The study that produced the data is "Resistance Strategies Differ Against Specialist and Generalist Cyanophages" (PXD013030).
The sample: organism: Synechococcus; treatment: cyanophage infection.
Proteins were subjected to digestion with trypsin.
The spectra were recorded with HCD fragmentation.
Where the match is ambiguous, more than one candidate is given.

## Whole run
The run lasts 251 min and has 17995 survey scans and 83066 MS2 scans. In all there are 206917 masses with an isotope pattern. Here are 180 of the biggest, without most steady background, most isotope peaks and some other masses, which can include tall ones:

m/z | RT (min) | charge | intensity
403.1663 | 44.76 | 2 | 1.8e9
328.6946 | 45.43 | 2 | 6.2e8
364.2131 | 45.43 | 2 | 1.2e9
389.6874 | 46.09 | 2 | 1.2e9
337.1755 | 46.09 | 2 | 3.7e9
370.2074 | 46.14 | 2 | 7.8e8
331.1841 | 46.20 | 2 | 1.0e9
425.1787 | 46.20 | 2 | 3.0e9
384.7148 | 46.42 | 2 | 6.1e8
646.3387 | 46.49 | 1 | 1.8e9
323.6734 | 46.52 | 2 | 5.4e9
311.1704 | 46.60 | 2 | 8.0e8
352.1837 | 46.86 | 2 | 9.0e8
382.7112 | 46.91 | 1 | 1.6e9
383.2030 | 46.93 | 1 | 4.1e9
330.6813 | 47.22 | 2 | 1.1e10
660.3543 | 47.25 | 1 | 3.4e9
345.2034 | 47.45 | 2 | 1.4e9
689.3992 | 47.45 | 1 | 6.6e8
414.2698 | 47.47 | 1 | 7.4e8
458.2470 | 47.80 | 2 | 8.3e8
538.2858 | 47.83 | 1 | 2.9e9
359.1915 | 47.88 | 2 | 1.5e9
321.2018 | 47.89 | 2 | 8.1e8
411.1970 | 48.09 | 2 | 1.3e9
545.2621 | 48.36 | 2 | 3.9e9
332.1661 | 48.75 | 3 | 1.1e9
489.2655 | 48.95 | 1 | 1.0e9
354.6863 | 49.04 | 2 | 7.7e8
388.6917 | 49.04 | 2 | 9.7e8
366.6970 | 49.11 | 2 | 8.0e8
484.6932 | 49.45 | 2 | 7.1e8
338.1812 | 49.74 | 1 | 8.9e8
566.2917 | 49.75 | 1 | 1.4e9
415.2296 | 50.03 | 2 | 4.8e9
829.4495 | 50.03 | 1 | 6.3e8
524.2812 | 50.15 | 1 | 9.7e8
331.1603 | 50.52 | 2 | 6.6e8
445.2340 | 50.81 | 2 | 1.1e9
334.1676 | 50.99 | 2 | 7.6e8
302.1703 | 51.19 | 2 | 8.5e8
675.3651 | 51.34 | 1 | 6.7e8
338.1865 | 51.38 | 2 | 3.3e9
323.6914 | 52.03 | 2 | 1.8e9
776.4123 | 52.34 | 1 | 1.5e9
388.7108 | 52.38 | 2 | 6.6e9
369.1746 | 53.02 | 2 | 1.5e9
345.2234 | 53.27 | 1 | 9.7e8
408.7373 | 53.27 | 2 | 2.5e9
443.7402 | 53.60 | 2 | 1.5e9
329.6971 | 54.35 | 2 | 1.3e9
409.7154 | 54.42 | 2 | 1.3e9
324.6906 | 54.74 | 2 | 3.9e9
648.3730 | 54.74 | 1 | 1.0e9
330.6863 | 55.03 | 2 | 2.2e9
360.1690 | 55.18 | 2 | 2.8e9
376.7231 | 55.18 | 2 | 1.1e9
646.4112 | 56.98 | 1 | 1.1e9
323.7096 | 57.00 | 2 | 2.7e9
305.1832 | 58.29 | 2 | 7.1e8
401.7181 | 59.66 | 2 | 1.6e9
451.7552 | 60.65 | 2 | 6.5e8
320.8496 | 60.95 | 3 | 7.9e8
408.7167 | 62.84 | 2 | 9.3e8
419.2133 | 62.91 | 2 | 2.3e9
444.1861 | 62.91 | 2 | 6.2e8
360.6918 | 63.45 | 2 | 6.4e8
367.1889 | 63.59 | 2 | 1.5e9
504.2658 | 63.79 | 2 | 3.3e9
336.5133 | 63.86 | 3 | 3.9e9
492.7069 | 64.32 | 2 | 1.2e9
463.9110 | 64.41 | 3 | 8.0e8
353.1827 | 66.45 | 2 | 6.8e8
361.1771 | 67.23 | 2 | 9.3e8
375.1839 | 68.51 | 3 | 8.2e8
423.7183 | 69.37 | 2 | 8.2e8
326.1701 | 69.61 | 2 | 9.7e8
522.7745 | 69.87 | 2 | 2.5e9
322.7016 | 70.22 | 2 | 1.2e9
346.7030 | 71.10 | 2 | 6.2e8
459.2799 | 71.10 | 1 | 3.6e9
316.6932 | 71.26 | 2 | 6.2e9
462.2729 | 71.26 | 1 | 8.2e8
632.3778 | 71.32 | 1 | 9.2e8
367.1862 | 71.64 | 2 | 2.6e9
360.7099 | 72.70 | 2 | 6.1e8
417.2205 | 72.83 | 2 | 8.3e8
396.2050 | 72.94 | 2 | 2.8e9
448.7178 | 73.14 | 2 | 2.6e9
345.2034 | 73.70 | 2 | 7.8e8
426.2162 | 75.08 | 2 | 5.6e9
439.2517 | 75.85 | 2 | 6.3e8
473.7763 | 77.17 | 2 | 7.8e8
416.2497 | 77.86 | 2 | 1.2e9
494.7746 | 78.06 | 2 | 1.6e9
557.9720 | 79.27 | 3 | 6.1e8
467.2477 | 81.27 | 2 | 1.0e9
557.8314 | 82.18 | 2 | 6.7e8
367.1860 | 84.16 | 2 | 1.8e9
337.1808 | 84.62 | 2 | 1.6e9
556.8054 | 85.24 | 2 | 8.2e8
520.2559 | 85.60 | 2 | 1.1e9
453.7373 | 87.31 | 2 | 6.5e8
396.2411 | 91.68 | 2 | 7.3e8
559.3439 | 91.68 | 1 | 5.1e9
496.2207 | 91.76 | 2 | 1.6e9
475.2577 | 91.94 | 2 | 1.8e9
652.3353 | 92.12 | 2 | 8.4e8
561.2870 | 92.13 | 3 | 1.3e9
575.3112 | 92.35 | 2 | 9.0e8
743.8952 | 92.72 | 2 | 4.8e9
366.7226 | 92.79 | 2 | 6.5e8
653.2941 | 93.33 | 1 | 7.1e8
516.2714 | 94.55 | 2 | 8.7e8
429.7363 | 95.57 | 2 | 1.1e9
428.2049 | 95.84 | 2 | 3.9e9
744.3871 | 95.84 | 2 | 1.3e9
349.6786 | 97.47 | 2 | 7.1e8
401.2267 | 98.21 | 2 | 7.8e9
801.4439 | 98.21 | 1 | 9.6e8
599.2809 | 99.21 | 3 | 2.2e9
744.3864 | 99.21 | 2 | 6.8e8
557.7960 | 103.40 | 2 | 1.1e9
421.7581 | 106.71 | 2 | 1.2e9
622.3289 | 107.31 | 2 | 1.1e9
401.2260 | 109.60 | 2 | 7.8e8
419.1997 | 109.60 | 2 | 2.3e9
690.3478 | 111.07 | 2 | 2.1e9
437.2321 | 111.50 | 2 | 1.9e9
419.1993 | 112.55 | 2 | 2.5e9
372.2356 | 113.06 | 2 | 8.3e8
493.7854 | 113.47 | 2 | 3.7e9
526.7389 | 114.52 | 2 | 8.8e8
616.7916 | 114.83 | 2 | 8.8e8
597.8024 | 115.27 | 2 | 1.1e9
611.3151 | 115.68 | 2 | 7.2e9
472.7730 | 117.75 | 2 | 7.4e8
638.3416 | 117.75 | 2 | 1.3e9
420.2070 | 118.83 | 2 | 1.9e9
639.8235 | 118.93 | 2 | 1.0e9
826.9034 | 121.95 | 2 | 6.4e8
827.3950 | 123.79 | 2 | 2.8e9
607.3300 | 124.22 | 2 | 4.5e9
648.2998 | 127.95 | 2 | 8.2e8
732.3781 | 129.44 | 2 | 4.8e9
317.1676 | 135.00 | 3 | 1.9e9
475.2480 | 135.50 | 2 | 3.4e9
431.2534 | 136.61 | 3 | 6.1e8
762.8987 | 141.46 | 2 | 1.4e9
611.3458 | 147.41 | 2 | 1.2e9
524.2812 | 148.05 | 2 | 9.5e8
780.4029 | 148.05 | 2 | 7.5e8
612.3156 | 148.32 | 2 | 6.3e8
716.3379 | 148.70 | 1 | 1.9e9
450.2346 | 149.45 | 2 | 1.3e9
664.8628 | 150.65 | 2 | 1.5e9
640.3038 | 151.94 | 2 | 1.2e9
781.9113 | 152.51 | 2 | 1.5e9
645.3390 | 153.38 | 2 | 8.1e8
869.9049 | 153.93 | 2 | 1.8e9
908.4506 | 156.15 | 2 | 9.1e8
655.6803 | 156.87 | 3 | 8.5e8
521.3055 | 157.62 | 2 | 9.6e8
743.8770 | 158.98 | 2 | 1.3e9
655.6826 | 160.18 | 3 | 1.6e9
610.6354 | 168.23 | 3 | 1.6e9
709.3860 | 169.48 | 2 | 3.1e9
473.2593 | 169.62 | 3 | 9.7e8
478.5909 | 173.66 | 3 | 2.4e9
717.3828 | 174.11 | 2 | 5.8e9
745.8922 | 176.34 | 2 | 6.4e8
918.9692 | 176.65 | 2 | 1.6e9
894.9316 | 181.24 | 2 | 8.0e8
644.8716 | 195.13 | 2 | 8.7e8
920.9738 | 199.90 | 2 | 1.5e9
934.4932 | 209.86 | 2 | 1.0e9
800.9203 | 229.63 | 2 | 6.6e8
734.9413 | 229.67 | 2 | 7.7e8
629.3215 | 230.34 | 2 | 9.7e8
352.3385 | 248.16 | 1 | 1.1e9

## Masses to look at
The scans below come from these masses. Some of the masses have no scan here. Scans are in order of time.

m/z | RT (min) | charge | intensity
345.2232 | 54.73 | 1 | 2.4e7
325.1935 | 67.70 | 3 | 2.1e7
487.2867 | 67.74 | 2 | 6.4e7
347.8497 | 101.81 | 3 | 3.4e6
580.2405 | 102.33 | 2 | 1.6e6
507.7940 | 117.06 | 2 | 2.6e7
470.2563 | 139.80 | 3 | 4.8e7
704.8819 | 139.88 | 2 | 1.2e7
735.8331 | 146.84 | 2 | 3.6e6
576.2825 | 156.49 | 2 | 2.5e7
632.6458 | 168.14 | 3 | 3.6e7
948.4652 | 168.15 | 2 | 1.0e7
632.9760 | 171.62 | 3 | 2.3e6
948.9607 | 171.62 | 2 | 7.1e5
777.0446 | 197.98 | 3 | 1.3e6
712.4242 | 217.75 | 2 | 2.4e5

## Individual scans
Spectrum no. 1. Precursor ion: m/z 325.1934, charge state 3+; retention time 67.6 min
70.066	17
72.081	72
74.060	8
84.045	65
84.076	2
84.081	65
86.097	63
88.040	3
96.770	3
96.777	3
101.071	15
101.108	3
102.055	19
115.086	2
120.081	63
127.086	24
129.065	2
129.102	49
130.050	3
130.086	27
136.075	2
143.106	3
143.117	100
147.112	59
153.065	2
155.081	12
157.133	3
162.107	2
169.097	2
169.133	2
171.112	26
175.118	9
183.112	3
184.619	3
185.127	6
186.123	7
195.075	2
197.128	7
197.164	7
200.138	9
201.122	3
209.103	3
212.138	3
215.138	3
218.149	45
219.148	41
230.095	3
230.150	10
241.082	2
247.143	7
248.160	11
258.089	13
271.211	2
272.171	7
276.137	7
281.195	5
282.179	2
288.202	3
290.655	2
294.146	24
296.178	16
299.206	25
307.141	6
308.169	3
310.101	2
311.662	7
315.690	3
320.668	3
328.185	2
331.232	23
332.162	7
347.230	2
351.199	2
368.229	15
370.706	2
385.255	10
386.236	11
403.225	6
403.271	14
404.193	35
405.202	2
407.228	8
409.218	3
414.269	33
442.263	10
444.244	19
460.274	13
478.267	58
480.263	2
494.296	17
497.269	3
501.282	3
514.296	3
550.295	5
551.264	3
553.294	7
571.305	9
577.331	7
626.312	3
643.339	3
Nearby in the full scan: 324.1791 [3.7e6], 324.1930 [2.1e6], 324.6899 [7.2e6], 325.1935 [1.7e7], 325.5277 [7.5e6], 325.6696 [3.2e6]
Rank 1: KGLSQEIAK
Est. probability: 0.99
Fragment annotation:
* 74.060 = y1^2
* 84.045 = E-H2O immonium
* 84.081 = K-NH3 immonium
* 86.097 = L/I immonium
* 101.071 = Q immonium
* 101.108 = a1
* 102.055 = E immonium
* 129.102 = y1-H2O
* 130.086 = y1-NH3
* 147.112 = y1
* 169.097 = b2-NH3
* 184.619 = b4-H2O^2
* 186.123 = b2
* 200.138 = y2-H2O
* 201.122 = y2-NH3
* 218.149 = y2
* 271.211 = a3
* 281.195 = b3-H2O
* 282.179 = b3-NH3
* 299.206 = b3
* 331.232 = y3
* 368.229 = b4-H2O
* 386.236 = b4
* 442.263 = y4-H2O
* 460.274 = y4
* 497.269 = b5-NH3
* 514.296 = b5
* 571.305 = y5-NH3
* 626.312 = b6-NH3
* 643.339 = b6

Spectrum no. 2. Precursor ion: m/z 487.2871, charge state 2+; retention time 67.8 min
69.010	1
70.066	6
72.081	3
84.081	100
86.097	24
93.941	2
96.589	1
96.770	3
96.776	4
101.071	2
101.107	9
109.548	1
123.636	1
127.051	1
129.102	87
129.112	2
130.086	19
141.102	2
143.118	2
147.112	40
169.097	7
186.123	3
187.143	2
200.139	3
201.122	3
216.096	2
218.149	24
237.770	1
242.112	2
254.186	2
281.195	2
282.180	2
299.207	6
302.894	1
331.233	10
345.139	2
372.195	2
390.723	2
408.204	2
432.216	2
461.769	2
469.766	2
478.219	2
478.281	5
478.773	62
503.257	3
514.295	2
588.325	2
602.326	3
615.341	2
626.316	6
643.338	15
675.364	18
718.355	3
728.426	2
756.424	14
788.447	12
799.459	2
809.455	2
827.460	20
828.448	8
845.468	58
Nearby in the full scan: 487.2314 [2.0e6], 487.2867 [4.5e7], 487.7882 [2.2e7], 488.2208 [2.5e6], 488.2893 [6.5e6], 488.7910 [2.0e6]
The same neutral mass as scan 1, in a different charge state and at about the same time. Shared peaks include scan 1's b2, b3, b5, b6, y1, y2 and y3.
Rank 1: KGLSQEIAK
Est. probability: 0.99
Fragment annotation:
* 84.081 = K-NH3 immonium
* 86.097 = L/I immonium
* 101.071 = Q immonium
* 101.107 = a1
* 129.102 = y1-H2O
* 130.086 = y1-NH3
* 147.112 = y1
* 169.097 = b2-NH3
* 186.123 = b2
* 200.139 = y2-H2O
* 201.122 = y2-NH3
* 216.096 = internal SQ
* 218.149 = y2
* 281.195 = b3-H2O
* 282.180 = b3-NH3
* 299.207 = b3
* 331.233 = y3
* 345.139 = internal SQE
* 478.281 = parent-H2O^2
* 478.773 = parent-NH3^2
* 514.295 = b5
* 615.341 = a6
* 626.316 = b6-NH3
* 643.338 = b6
* 675.364 = y6
* 728.426 = a7
* 756.424 = b7
* 788.447 = y7
* 799.459 = a8
* 809.455 = b8-H2O
* 827.460 = b8
* 828.448 = y8-NH3
* 845.468 = y8

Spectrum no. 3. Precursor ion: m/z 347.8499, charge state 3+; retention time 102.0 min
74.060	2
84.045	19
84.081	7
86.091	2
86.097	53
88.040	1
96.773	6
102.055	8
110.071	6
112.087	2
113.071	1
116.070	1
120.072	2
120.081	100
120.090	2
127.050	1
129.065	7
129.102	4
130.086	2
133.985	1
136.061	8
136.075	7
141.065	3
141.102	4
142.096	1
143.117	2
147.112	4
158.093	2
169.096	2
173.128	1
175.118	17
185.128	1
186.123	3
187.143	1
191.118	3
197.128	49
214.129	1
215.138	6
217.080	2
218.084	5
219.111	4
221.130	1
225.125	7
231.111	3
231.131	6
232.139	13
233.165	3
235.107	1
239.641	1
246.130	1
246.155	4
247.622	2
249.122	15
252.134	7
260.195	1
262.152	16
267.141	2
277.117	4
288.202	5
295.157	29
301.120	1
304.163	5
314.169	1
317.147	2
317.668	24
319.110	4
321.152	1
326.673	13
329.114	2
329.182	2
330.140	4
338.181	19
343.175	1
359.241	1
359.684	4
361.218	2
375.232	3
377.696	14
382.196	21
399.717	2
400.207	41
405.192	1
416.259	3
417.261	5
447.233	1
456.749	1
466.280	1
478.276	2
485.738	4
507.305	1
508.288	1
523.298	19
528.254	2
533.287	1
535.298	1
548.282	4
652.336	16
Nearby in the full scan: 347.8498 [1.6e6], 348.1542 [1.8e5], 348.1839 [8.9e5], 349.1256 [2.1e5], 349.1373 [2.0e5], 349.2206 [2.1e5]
Rank 1: ELFEK[Carbamidomethyl]YR
Est. probability: 0.75
Fragment annotation:
* 84.045 = E-H2O immonium
* 86.097 = L/I immonium
* 102.055 = a1
* 112.087 = R-NH3 immonium
* 120.081 = F immonium
* 136.075 = Y immonium
* 158.093 = y1-NH3
* 175.118 = y1
* 215.138 = a2
* 225.125 = b2-H2O
* 249.122 = internal FE-CO
* 262.152 = y3^2
* 267.141 = y5^3
* 277.117 = internal FE
* 317.668 = y4-H2O^2
* 321.152 = y2-NH3
* 326.673 = y4^2
* 338.181 = y2
* 400.207 = y5^2
* 456.749 = y6^2
* 523.298 = y3
* 652.336 = y4

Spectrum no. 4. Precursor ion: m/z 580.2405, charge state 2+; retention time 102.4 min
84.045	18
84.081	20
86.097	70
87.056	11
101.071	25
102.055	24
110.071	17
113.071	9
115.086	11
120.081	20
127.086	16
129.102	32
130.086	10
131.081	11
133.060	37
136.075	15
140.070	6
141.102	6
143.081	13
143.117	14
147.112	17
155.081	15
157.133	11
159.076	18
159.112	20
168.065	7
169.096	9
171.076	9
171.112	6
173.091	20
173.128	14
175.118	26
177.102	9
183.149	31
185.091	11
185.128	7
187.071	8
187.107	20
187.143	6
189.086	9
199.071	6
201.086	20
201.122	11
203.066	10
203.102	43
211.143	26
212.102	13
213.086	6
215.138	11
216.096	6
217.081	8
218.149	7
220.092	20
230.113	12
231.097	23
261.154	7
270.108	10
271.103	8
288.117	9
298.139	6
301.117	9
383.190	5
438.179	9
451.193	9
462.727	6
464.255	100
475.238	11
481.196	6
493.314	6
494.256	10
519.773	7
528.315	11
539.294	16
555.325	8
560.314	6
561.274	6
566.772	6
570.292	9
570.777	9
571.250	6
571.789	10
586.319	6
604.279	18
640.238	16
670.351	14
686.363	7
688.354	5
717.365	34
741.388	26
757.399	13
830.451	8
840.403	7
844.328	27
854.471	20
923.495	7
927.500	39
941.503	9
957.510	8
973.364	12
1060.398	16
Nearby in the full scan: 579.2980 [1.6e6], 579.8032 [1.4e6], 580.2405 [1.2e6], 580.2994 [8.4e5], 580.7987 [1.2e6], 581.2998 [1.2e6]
Rank 1: VSEGFSDMC[Carbamidomethyl]K
Est. probability: 0.90
Fragment annotation:
* 84.045 = E-H2O immonium
* 84.081 = K-NH3 immonium
* 102.055 = E immonium
* 120.081 = F immonium
* 129.102 = y1-H2O
* 130.086 = y1-NH3
* 147.112 = y1
* 159.112 = a2
* 169.096 = b2-H2O
* 187.107 = b2
* 298.139 = b3-H2O
* 438.179 = y3
* 640.238 = y5
* 844.328 = y7
* 973.364 = y8
* 1060.398 = y9

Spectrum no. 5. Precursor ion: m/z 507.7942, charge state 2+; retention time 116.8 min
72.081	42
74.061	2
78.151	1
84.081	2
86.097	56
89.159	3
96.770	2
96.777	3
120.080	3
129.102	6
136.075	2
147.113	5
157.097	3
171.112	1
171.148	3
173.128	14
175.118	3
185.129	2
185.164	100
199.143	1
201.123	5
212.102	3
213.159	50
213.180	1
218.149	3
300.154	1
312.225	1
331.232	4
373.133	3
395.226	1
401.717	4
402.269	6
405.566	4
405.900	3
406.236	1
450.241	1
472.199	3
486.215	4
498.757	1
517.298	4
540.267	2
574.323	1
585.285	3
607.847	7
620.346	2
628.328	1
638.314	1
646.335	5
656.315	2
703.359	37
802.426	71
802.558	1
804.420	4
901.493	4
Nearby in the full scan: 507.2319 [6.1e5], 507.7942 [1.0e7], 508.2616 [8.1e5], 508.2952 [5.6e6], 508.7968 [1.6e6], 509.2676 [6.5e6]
Rank 1: LVVGEDALAK
Est. probability: 0.99
Fragment annotation:
* 72.081 = V immonium
* 84.081 = K-NH3 immonium
* 86.097 = L/I immonium
* 129.102 = y1-H2O
* 147.113 = y1
* 157.097 = internal VG
* 171.148 = internal VV-CO
* 185.129 = internal AL
* 185.164 = a2
* 199.143 = internal VV
* 201.123 = y2-NH3
* 213.159 = b2
* 218.149 = y2
* 300.154 = internal DAL
* 312.225 = b3
* 331.232 = y3
* 373.133 = internal GEDA
* 401.717 = y8^2
* 402.269 = y4
* 517.298 = y5
* 628.328 = y6-H2O
* 646.335 = y6
* 703.359 = y7
* 802.426 = y8
* 901.493 = y9

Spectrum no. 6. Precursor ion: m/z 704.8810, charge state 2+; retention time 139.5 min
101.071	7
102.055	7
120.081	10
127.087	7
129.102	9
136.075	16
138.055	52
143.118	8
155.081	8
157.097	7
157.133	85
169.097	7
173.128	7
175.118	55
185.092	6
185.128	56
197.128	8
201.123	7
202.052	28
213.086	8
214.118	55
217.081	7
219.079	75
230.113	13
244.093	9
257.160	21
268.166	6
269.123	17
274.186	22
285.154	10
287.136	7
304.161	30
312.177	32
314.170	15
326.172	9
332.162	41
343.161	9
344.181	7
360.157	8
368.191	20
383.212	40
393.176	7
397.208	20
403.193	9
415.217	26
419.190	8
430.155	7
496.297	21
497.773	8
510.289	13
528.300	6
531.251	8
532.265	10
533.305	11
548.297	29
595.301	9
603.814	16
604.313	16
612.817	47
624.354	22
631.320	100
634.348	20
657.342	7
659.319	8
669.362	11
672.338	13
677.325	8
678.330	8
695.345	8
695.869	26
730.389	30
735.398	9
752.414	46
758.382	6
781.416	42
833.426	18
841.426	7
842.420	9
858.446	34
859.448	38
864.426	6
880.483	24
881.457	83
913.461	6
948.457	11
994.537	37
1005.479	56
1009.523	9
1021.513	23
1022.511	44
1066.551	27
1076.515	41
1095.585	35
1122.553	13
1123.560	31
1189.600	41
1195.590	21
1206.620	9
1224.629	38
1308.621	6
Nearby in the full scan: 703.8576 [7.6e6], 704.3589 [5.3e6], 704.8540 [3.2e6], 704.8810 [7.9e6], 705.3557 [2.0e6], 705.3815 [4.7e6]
Rank 1: none found

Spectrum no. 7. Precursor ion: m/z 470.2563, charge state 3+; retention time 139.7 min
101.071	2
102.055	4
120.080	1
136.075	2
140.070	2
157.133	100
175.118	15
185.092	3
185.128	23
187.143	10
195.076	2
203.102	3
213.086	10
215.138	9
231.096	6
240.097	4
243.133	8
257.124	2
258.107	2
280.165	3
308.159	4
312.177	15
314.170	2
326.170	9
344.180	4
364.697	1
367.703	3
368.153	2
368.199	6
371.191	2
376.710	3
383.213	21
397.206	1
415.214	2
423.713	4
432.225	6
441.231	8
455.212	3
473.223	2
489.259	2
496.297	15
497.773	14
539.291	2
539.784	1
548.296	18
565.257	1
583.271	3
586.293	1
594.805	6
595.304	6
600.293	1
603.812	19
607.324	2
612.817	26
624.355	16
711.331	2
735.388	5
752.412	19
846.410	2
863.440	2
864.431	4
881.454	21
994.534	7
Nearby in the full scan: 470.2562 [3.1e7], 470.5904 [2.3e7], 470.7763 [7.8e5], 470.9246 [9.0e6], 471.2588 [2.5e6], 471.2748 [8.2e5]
Rank 1: none found

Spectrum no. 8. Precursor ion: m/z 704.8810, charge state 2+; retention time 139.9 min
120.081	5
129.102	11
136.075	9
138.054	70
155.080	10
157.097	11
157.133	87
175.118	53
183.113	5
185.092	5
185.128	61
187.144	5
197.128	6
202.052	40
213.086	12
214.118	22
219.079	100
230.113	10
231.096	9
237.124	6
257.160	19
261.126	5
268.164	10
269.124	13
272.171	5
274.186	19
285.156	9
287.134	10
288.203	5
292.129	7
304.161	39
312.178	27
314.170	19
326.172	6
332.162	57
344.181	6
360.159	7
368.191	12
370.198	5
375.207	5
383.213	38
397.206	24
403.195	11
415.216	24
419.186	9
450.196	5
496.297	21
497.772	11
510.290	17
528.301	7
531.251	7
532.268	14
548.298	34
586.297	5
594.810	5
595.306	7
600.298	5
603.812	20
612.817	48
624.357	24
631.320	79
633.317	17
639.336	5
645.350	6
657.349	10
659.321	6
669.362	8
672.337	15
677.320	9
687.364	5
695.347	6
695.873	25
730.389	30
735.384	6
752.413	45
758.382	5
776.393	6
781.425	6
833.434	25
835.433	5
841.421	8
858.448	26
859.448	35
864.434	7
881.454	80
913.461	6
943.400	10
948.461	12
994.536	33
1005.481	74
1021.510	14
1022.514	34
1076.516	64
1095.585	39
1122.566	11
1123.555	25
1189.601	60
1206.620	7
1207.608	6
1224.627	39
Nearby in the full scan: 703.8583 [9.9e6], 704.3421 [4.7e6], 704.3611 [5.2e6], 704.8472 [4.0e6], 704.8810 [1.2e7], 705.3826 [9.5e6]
Rank 1: no peptide assigned

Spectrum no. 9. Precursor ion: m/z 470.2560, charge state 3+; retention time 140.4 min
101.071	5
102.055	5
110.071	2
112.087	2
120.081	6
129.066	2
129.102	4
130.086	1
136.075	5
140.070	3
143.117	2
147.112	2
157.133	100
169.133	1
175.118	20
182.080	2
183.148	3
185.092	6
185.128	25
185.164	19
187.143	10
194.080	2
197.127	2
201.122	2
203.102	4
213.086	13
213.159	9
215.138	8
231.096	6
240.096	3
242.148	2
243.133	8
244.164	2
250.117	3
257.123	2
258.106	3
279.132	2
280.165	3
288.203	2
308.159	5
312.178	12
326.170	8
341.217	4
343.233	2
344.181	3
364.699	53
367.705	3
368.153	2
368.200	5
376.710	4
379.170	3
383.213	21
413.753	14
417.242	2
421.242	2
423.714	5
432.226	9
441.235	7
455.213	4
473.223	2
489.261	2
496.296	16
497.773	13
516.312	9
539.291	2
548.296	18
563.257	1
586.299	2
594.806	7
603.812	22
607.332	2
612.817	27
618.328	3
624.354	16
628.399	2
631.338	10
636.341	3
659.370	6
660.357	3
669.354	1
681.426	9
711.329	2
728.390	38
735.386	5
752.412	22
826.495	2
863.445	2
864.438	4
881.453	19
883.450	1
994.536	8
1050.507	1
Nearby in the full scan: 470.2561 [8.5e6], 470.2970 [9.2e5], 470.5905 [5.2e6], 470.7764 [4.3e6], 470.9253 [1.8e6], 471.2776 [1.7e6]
Rank 1: no confident match

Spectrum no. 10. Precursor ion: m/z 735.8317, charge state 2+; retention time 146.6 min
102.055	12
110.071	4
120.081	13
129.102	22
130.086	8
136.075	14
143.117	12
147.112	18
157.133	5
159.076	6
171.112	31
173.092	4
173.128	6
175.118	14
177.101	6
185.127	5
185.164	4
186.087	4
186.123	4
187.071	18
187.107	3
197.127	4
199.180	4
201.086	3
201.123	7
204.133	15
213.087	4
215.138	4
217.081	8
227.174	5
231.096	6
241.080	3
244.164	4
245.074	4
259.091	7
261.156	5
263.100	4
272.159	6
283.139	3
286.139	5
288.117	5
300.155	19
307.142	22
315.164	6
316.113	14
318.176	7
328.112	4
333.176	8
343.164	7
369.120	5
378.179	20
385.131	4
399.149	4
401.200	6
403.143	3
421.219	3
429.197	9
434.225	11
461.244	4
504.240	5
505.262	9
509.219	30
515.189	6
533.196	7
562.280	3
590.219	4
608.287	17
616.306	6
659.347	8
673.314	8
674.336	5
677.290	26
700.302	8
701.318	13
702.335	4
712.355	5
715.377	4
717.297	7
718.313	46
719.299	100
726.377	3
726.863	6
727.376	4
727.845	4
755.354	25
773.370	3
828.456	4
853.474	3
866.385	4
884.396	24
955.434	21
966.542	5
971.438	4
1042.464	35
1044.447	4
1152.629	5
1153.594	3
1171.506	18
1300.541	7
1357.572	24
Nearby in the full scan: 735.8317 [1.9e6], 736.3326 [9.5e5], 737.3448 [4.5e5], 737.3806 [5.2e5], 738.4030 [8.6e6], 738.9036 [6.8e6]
Rank 1: IGEESAEFVMAC[Carbamidomethyl]K
Est. probability: 0.99
Fragment annotation:
* 102.055 = E immonium
* 120.081 = F immonium
* 129.102 = y1-H2O
* 130.086 = y1-NH3
* 143.117 = a2
* 147.112 = y1
* 171.112 = b2
* 272.159 = a3
* 288.117 = internal ESA
* 300.155 = b3
* 307.142 = y2
* 316.113 = internal GEE
* 378.179 = y3
* 401.200 = a4
* 403.143 = internal GEES
* 429.197 = b4
* 509.219 = y4
* 608.287 = y5
* 755.354 = y6
* 866.385 = y7-H2O
* 884.396 = y7
* 955.434 = y8
* 1042.464 = y9
* 1171.506 = y10
* 1300.541 = y11
* 1357.572 = y12

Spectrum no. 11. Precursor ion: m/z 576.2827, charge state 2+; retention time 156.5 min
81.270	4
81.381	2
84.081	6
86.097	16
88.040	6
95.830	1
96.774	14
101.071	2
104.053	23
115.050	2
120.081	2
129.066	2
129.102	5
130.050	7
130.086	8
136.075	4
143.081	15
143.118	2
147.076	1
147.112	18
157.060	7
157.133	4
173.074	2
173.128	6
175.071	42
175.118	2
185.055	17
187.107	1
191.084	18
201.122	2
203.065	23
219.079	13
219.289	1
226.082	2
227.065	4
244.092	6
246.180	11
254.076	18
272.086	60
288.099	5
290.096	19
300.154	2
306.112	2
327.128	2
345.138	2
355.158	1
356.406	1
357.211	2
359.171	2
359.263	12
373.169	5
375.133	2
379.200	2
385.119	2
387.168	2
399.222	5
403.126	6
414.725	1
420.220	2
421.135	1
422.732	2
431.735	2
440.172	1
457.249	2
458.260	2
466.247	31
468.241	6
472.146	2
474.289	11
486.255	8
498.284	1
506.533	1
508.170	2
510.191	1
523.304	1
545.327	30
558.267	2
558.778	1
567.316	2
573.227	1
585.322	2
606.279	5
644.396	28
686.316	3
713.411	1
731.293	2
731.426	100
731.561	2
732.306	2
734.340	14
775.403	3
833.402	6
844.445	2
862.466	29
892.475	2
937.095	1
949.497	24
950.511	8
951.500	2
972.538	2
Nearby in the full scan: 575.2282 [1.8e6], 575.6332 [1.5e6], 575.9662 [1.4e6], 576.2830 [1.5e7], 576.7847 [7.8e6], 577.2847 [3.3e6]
Rank 1: DSSMSVADLVK
Est. probability: 0.99
Fragment annotation:
* 84.081 = K-NH3 immonium
* 86.097 = L/I immonium
* 88.040 = a1
* 104.053 = M immonium
* 129.102 = y1-H2O
* 130.086 = y1-NH3
* 147.112 = y1
* 175.071 = a2
* 185.055 = b2-H2O
* 187.107 = internal SV
* 191.084 = internal SM-CO
* 203.065 = b2
* 219.079 = internal SM
* 246.180 = y2
* 272.086 = b3-H2O
* 288.099 = internal SSM-H2O
* 290.096 = b3
* 300.154 = internal ADL
* 306.112 = internal SSM
* 357.211 = y7-H2O^2
* 359.263 = y3
* 373.169 = internal SVAD
* 399.222 = internal VADL
* 403.126 = b4-H2O
* 421.135 = b4
* 422.732 = y8-H2O^2
* 431.735 = y8^2
* 466.247 = y9-H2O^2
* 474.289 = y4
* 508.170 = b5
* 545.327 = y5
* 644.396 = y6
* 713.411 = y7-H2O
* 731.426 = y7
* 862.466 = y8
* 949.497 = y9

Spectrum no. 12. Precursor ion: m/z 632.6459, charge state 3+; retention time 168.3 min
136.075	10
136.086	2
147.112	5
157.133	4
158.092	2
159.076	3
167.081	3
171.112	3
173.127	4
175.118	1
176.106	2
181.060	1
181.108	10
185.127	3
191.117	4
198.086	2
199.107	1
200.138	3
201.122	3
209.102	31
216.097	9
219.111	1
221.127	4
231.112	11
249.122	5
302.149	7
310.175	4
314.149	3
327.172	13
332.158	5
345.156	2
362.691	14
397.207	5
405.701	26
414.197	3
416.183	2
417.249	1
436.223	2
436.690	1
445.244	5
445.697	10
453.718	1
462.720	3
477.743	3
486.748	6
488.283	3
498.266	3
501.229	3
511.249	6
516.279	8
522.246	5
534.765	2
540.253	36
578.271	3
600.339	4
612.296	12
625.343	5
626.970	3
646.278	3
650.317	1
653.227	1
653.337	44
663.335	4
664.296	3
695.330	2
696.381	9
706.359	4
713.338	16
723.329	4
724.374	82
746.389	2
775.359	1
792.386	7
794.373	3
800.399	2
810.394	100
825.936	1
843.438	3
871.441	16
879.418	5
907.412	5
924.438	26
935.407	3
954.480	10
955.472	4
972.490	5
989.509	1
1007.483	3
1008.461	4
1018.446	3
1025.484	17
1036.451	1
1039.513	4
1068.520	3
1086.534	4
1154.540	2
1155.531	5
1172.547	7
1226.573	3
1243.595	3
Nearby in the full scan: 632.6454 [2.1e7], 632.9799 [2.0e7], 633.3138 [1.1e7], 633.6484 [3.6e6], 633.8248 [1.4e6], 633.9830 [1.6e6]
Rank 1: HAPSFLAFTNPTTNSYK
Est. probability: 0.99
Fragment annotation:
* 136.075 = Y immonium
* 147.112 = y1
* 157.133 = internal LA-CO
* 181.108 = a2
* 185.127 = internal LA
* 191.117 = internal AF-CO
* 198.086 = internal TN-H2O
* 199.107 = y3^2
* 209.102 = b2
* 216.097 = internal TN
* 219.111 = internal AF
* 221.127 = internal FT-CO
* 231.112 = internal FT-H2O
* 249.122 = internal FT
* 310.175 = y2
* 314.149 = internal PSF-H2O
* 327.172 = b6^2
* 332.158 = internal PSF
* 362.691 = b7^2
* 397.207 = y3
* 405.701 = y7^2
* 414.197 = internal TNPT
* 436.223 = b8^2
* 445.244 = internal PSFL
* 453.718 = y8-H2O^2
* 462.720 = y8^2
* 477.743 = b9-H2O^2
* 486.748 = b9^2
* 501.229 = internal PTTNS
* 511.249 = y4
* 516.279 = internal PSFLA
* 522.246 = b5-H2O
* 534.765 = b10-H2O^2
* 540.253 = b5
* 578.271 = y10-NH3^2
* 612.296 = y5
* 625.343 = a6
* 626.970 = parent-NH3^3
* 653.337 = b6
* 695.330 = y6-H2O
* 696.381 = a7
* 706.359 = b7-H2O
* 713.338 = y6
* 724.374 = b7
* 792.386 = y7-H2O
* 810.394 = y7
* 871.441 = b8
* 907.412 = y8-NH3
* 924.438 = y8
* 954.480 = b9-H2O
* 972.490 = b9
* 1007.483 = y9-H2O
* 1008.461 = y9-NH3
* 1025.484 = y9
* 1068.520 = b10-H2O
* 1086.534 = b10
* 1154.540 = y10-H2O
* 1155.531 = y10-NH3
* 1172.547 = y10
* 1226.573 = y11-NH3
* 1243.595 = y11

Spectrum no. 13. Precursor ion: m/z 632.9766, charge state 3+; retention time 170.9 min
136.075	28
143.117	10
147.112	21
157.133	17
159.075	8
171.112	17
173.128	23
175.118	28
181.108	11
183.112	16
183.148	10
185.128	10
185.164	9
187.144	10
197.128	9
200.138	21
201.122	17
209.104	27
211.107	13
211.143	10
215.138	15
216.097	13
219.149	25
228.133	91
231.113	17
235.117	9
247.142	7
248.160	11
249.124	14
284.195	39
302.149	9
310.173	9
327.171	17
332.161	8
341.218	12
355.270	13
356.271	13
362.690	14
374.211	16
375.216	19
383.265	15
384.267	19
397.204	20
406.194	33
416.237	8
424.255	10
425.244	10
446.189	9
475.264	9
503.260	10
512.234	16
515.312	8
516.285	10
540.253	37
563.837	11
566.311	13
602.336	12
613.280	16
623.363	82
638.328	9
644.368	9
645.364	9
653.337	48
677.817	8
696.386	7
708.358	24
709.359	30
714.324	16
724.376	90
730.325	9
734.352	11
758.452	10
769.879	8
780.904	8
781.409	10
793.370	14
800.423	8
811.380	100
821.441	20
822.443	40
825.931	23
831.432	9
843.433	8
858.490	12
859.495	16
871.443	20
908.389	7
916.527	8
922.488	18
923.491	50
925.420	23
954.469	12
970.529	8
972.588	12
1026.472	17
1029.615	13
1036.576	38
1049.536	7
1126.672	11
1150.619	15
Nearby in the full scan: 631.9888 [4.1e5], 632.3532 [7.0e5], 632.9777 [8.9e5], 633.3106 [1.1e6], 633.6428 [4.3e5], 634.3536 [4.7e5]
Against scan 12, the neutral mass is about 0.99 Da heavier. The peaks in common include scan 12's b6, b6^2, b7, b7^2, b8, y1, y2 and y3. Shifted by that mass, divided by the ion's charge: scan 12's y4 to 512.234, y5 to 613.280, y6 to 714.324, y7 to 811.380, y7^2 to 406.194.
Rank 1: HAPSFLAFTNPTTN[Deamidated]SYK
Est. probability: 0.99
Fragment annotation:
* 136.075 = Y immonium
* 147.112 = y1
* 181.108 = a2
* 209.104 = b2
* 310.173 = y2
* 327.171 = b6^2
* 332.161 = internal PSF
* 362.690 = b7^2
* 397.204 = y3
* 406.194 = y7^2
* 512.234 = y4
* 540.253 = b5
* 613.280 = y5
* 653.337 = b6
* 714.324 = y6
* 724.376 = b7
* 793.370 = y7-H2O
* 811.380 = y7
* 871.443 = b8
* 908.389 = y8-NH3
* 925.420 = y8
* 954.469 = b9-H2O
* 1026.472 = y9

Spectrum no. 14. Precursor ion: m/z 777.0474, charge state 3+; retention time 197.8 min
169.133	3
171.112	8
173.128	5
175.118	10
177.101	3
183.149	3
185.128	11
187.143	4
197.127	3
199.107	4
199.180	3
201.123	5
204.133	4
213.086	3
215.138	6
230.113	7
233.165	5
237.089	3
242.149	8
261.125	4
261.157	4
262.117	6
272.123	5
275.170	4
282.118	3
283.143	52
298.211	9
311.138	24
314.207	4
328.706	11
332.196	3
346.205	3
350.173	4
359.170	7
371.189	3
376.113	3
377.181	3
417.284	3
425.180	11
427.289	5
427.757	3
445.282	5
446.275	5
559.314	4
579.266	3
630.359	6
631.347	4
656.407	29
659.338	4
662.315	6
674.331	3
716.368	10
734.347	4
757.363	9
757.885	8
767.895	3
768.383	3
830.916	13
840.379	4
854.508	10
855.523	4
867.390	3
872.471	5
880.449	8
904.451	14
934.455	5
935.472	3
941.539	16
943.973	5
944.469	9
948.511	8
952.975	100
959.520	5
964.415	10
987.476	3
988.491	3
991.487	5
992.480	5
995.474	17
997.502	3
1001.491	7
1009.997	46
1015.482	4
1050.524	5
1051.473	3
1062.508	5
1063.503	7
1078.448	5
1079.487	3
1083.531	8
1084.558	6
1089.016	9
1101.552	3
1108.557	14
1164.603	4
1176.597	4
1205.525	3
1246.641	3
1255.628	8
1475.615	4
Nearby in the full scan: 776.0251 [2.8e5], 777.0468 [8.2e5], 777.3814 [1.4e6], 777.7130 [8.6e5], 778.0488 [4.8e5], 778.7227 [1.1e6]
Rank 1: YFNPFFGRDEDSPTPLTAVR
Est. probability: 0.99
Fragment annotation:
* 171.112 = internal AV
* 175.118 = y1
* 187.143 = internal LT-CO
* 197.127 = internal LT-H2O
* 199.107 = internal PT
* 215.138 = internal LT
* 262.117 = internal FN
* 283.143 = a2
* 311.138 = b2
* 328.706 = y6^2
* 359.170 = internal FNP
* 425.180 = b3
* 427.757 = y8^2
* 446.275 = y4
* 656.407 = y6
* 830.916 = y15^2
* 854.508 = y8
* 904.451 = y16^2
* 941.539 = y9
* 943.973 = y17-H2O^2
* 944.469 = y17-NH3^2
* 952.975 = y17^2
* 1001.491 = y18-NH3^2
* 1009.997 = y18^2
* 1083.531 = y19^2
* 1475.615 = b12

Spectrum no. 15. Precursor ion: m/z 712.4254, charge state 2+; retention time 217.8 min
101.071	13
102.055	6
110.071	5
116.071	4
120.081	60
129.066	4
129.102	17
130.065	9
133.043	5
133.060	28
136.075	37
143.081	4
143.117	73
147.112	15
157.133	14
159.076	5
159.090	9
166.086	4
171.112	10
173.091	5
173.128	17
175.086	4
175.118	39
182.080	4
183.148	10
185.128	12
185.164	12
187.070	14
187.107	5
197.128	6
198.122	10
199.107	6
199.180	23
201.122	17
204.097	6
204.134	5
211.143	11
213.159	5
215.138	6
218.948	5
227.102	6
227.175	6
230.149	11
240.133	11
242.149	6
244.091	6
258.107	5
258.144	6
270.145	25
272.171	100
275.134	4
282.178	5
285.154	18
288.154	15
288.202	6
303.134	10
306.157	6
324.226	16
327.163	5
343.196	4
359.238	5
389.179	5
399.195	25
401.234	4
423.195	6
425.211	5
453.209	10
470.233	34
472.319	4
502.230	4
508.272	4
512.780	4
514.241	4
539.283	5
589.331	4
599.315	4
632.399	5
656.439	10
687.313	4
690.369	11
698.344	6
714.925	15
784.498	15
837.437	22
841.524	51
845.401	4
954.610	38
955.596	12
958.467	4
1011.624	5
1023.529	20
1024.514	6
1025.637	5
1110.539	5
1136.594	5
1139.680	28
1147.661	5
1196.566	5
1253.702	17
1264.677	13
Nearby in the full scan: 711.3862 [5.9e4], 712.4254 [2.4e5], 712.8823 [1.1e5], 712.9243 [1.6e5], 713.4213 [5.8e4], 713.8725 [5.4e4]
Rank 1: [Carbamidomethyl]-INNALGQALLALR
Est. probability: 0.65
Also possible: [Carbamidomethyl]-INNALGQALLAIR, 0.20
Fragment annotation for the first candidate:
* 101.071 = Q immonium
* 143.117 = a1
* 171.112 = b1
* 175.118 = y1
* 242.149 = internal ALG
* 285.154 = b2
* 288.202 = y2
* 359.238 = y3
* 399.195 = b3
* 453.209 = b4-NH3
* 470.233 = b4
* 472.319 = y4
* 656.439 = y6
* 784.498 = y7
* 841.524 = y8
* 954.610 = y9
* 1025.637 = y10
* 1139.680 = y11

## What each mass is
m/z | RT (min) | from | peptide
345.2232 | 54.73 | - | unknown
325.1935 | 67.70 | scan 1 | KGLSQEIAK
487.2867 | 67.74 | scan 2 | KGLSQEIAK
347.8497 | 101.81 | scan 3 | ELFEK[Carbamidomethyl]YR (uncertain)
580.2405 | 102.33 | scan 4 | VSEGFSDMC[Carbamidomethyl]K
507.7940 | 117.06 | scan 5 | LVVGEDALAK
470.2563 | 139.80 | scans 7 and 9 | unknown
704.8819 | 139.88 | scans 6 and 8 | unknown
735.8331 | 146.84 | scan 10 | IGEESAEFVMAC[Carbamidomethyl]K
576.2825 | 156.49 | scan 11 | DSSMSVADLVK
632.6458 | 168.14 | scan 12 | HAPSFLAFTNPTTNSYK
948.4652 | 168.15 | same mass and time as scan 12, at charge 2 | HAPSFLAFTNPTTNSYK
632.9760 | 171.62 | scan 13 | HAPSFLAFTNPTTN[Deamidated]SYK
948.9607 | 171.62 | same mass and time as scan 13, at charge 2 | HAPSFLAFTNPTTN[Deamidated]SYK
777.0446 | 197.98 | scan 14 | YFNPFFGRDEDSPTPLTAVR
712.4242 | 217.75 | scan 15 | [Carbamidomethyl]-INNALGQALLALR (I or L uncertain)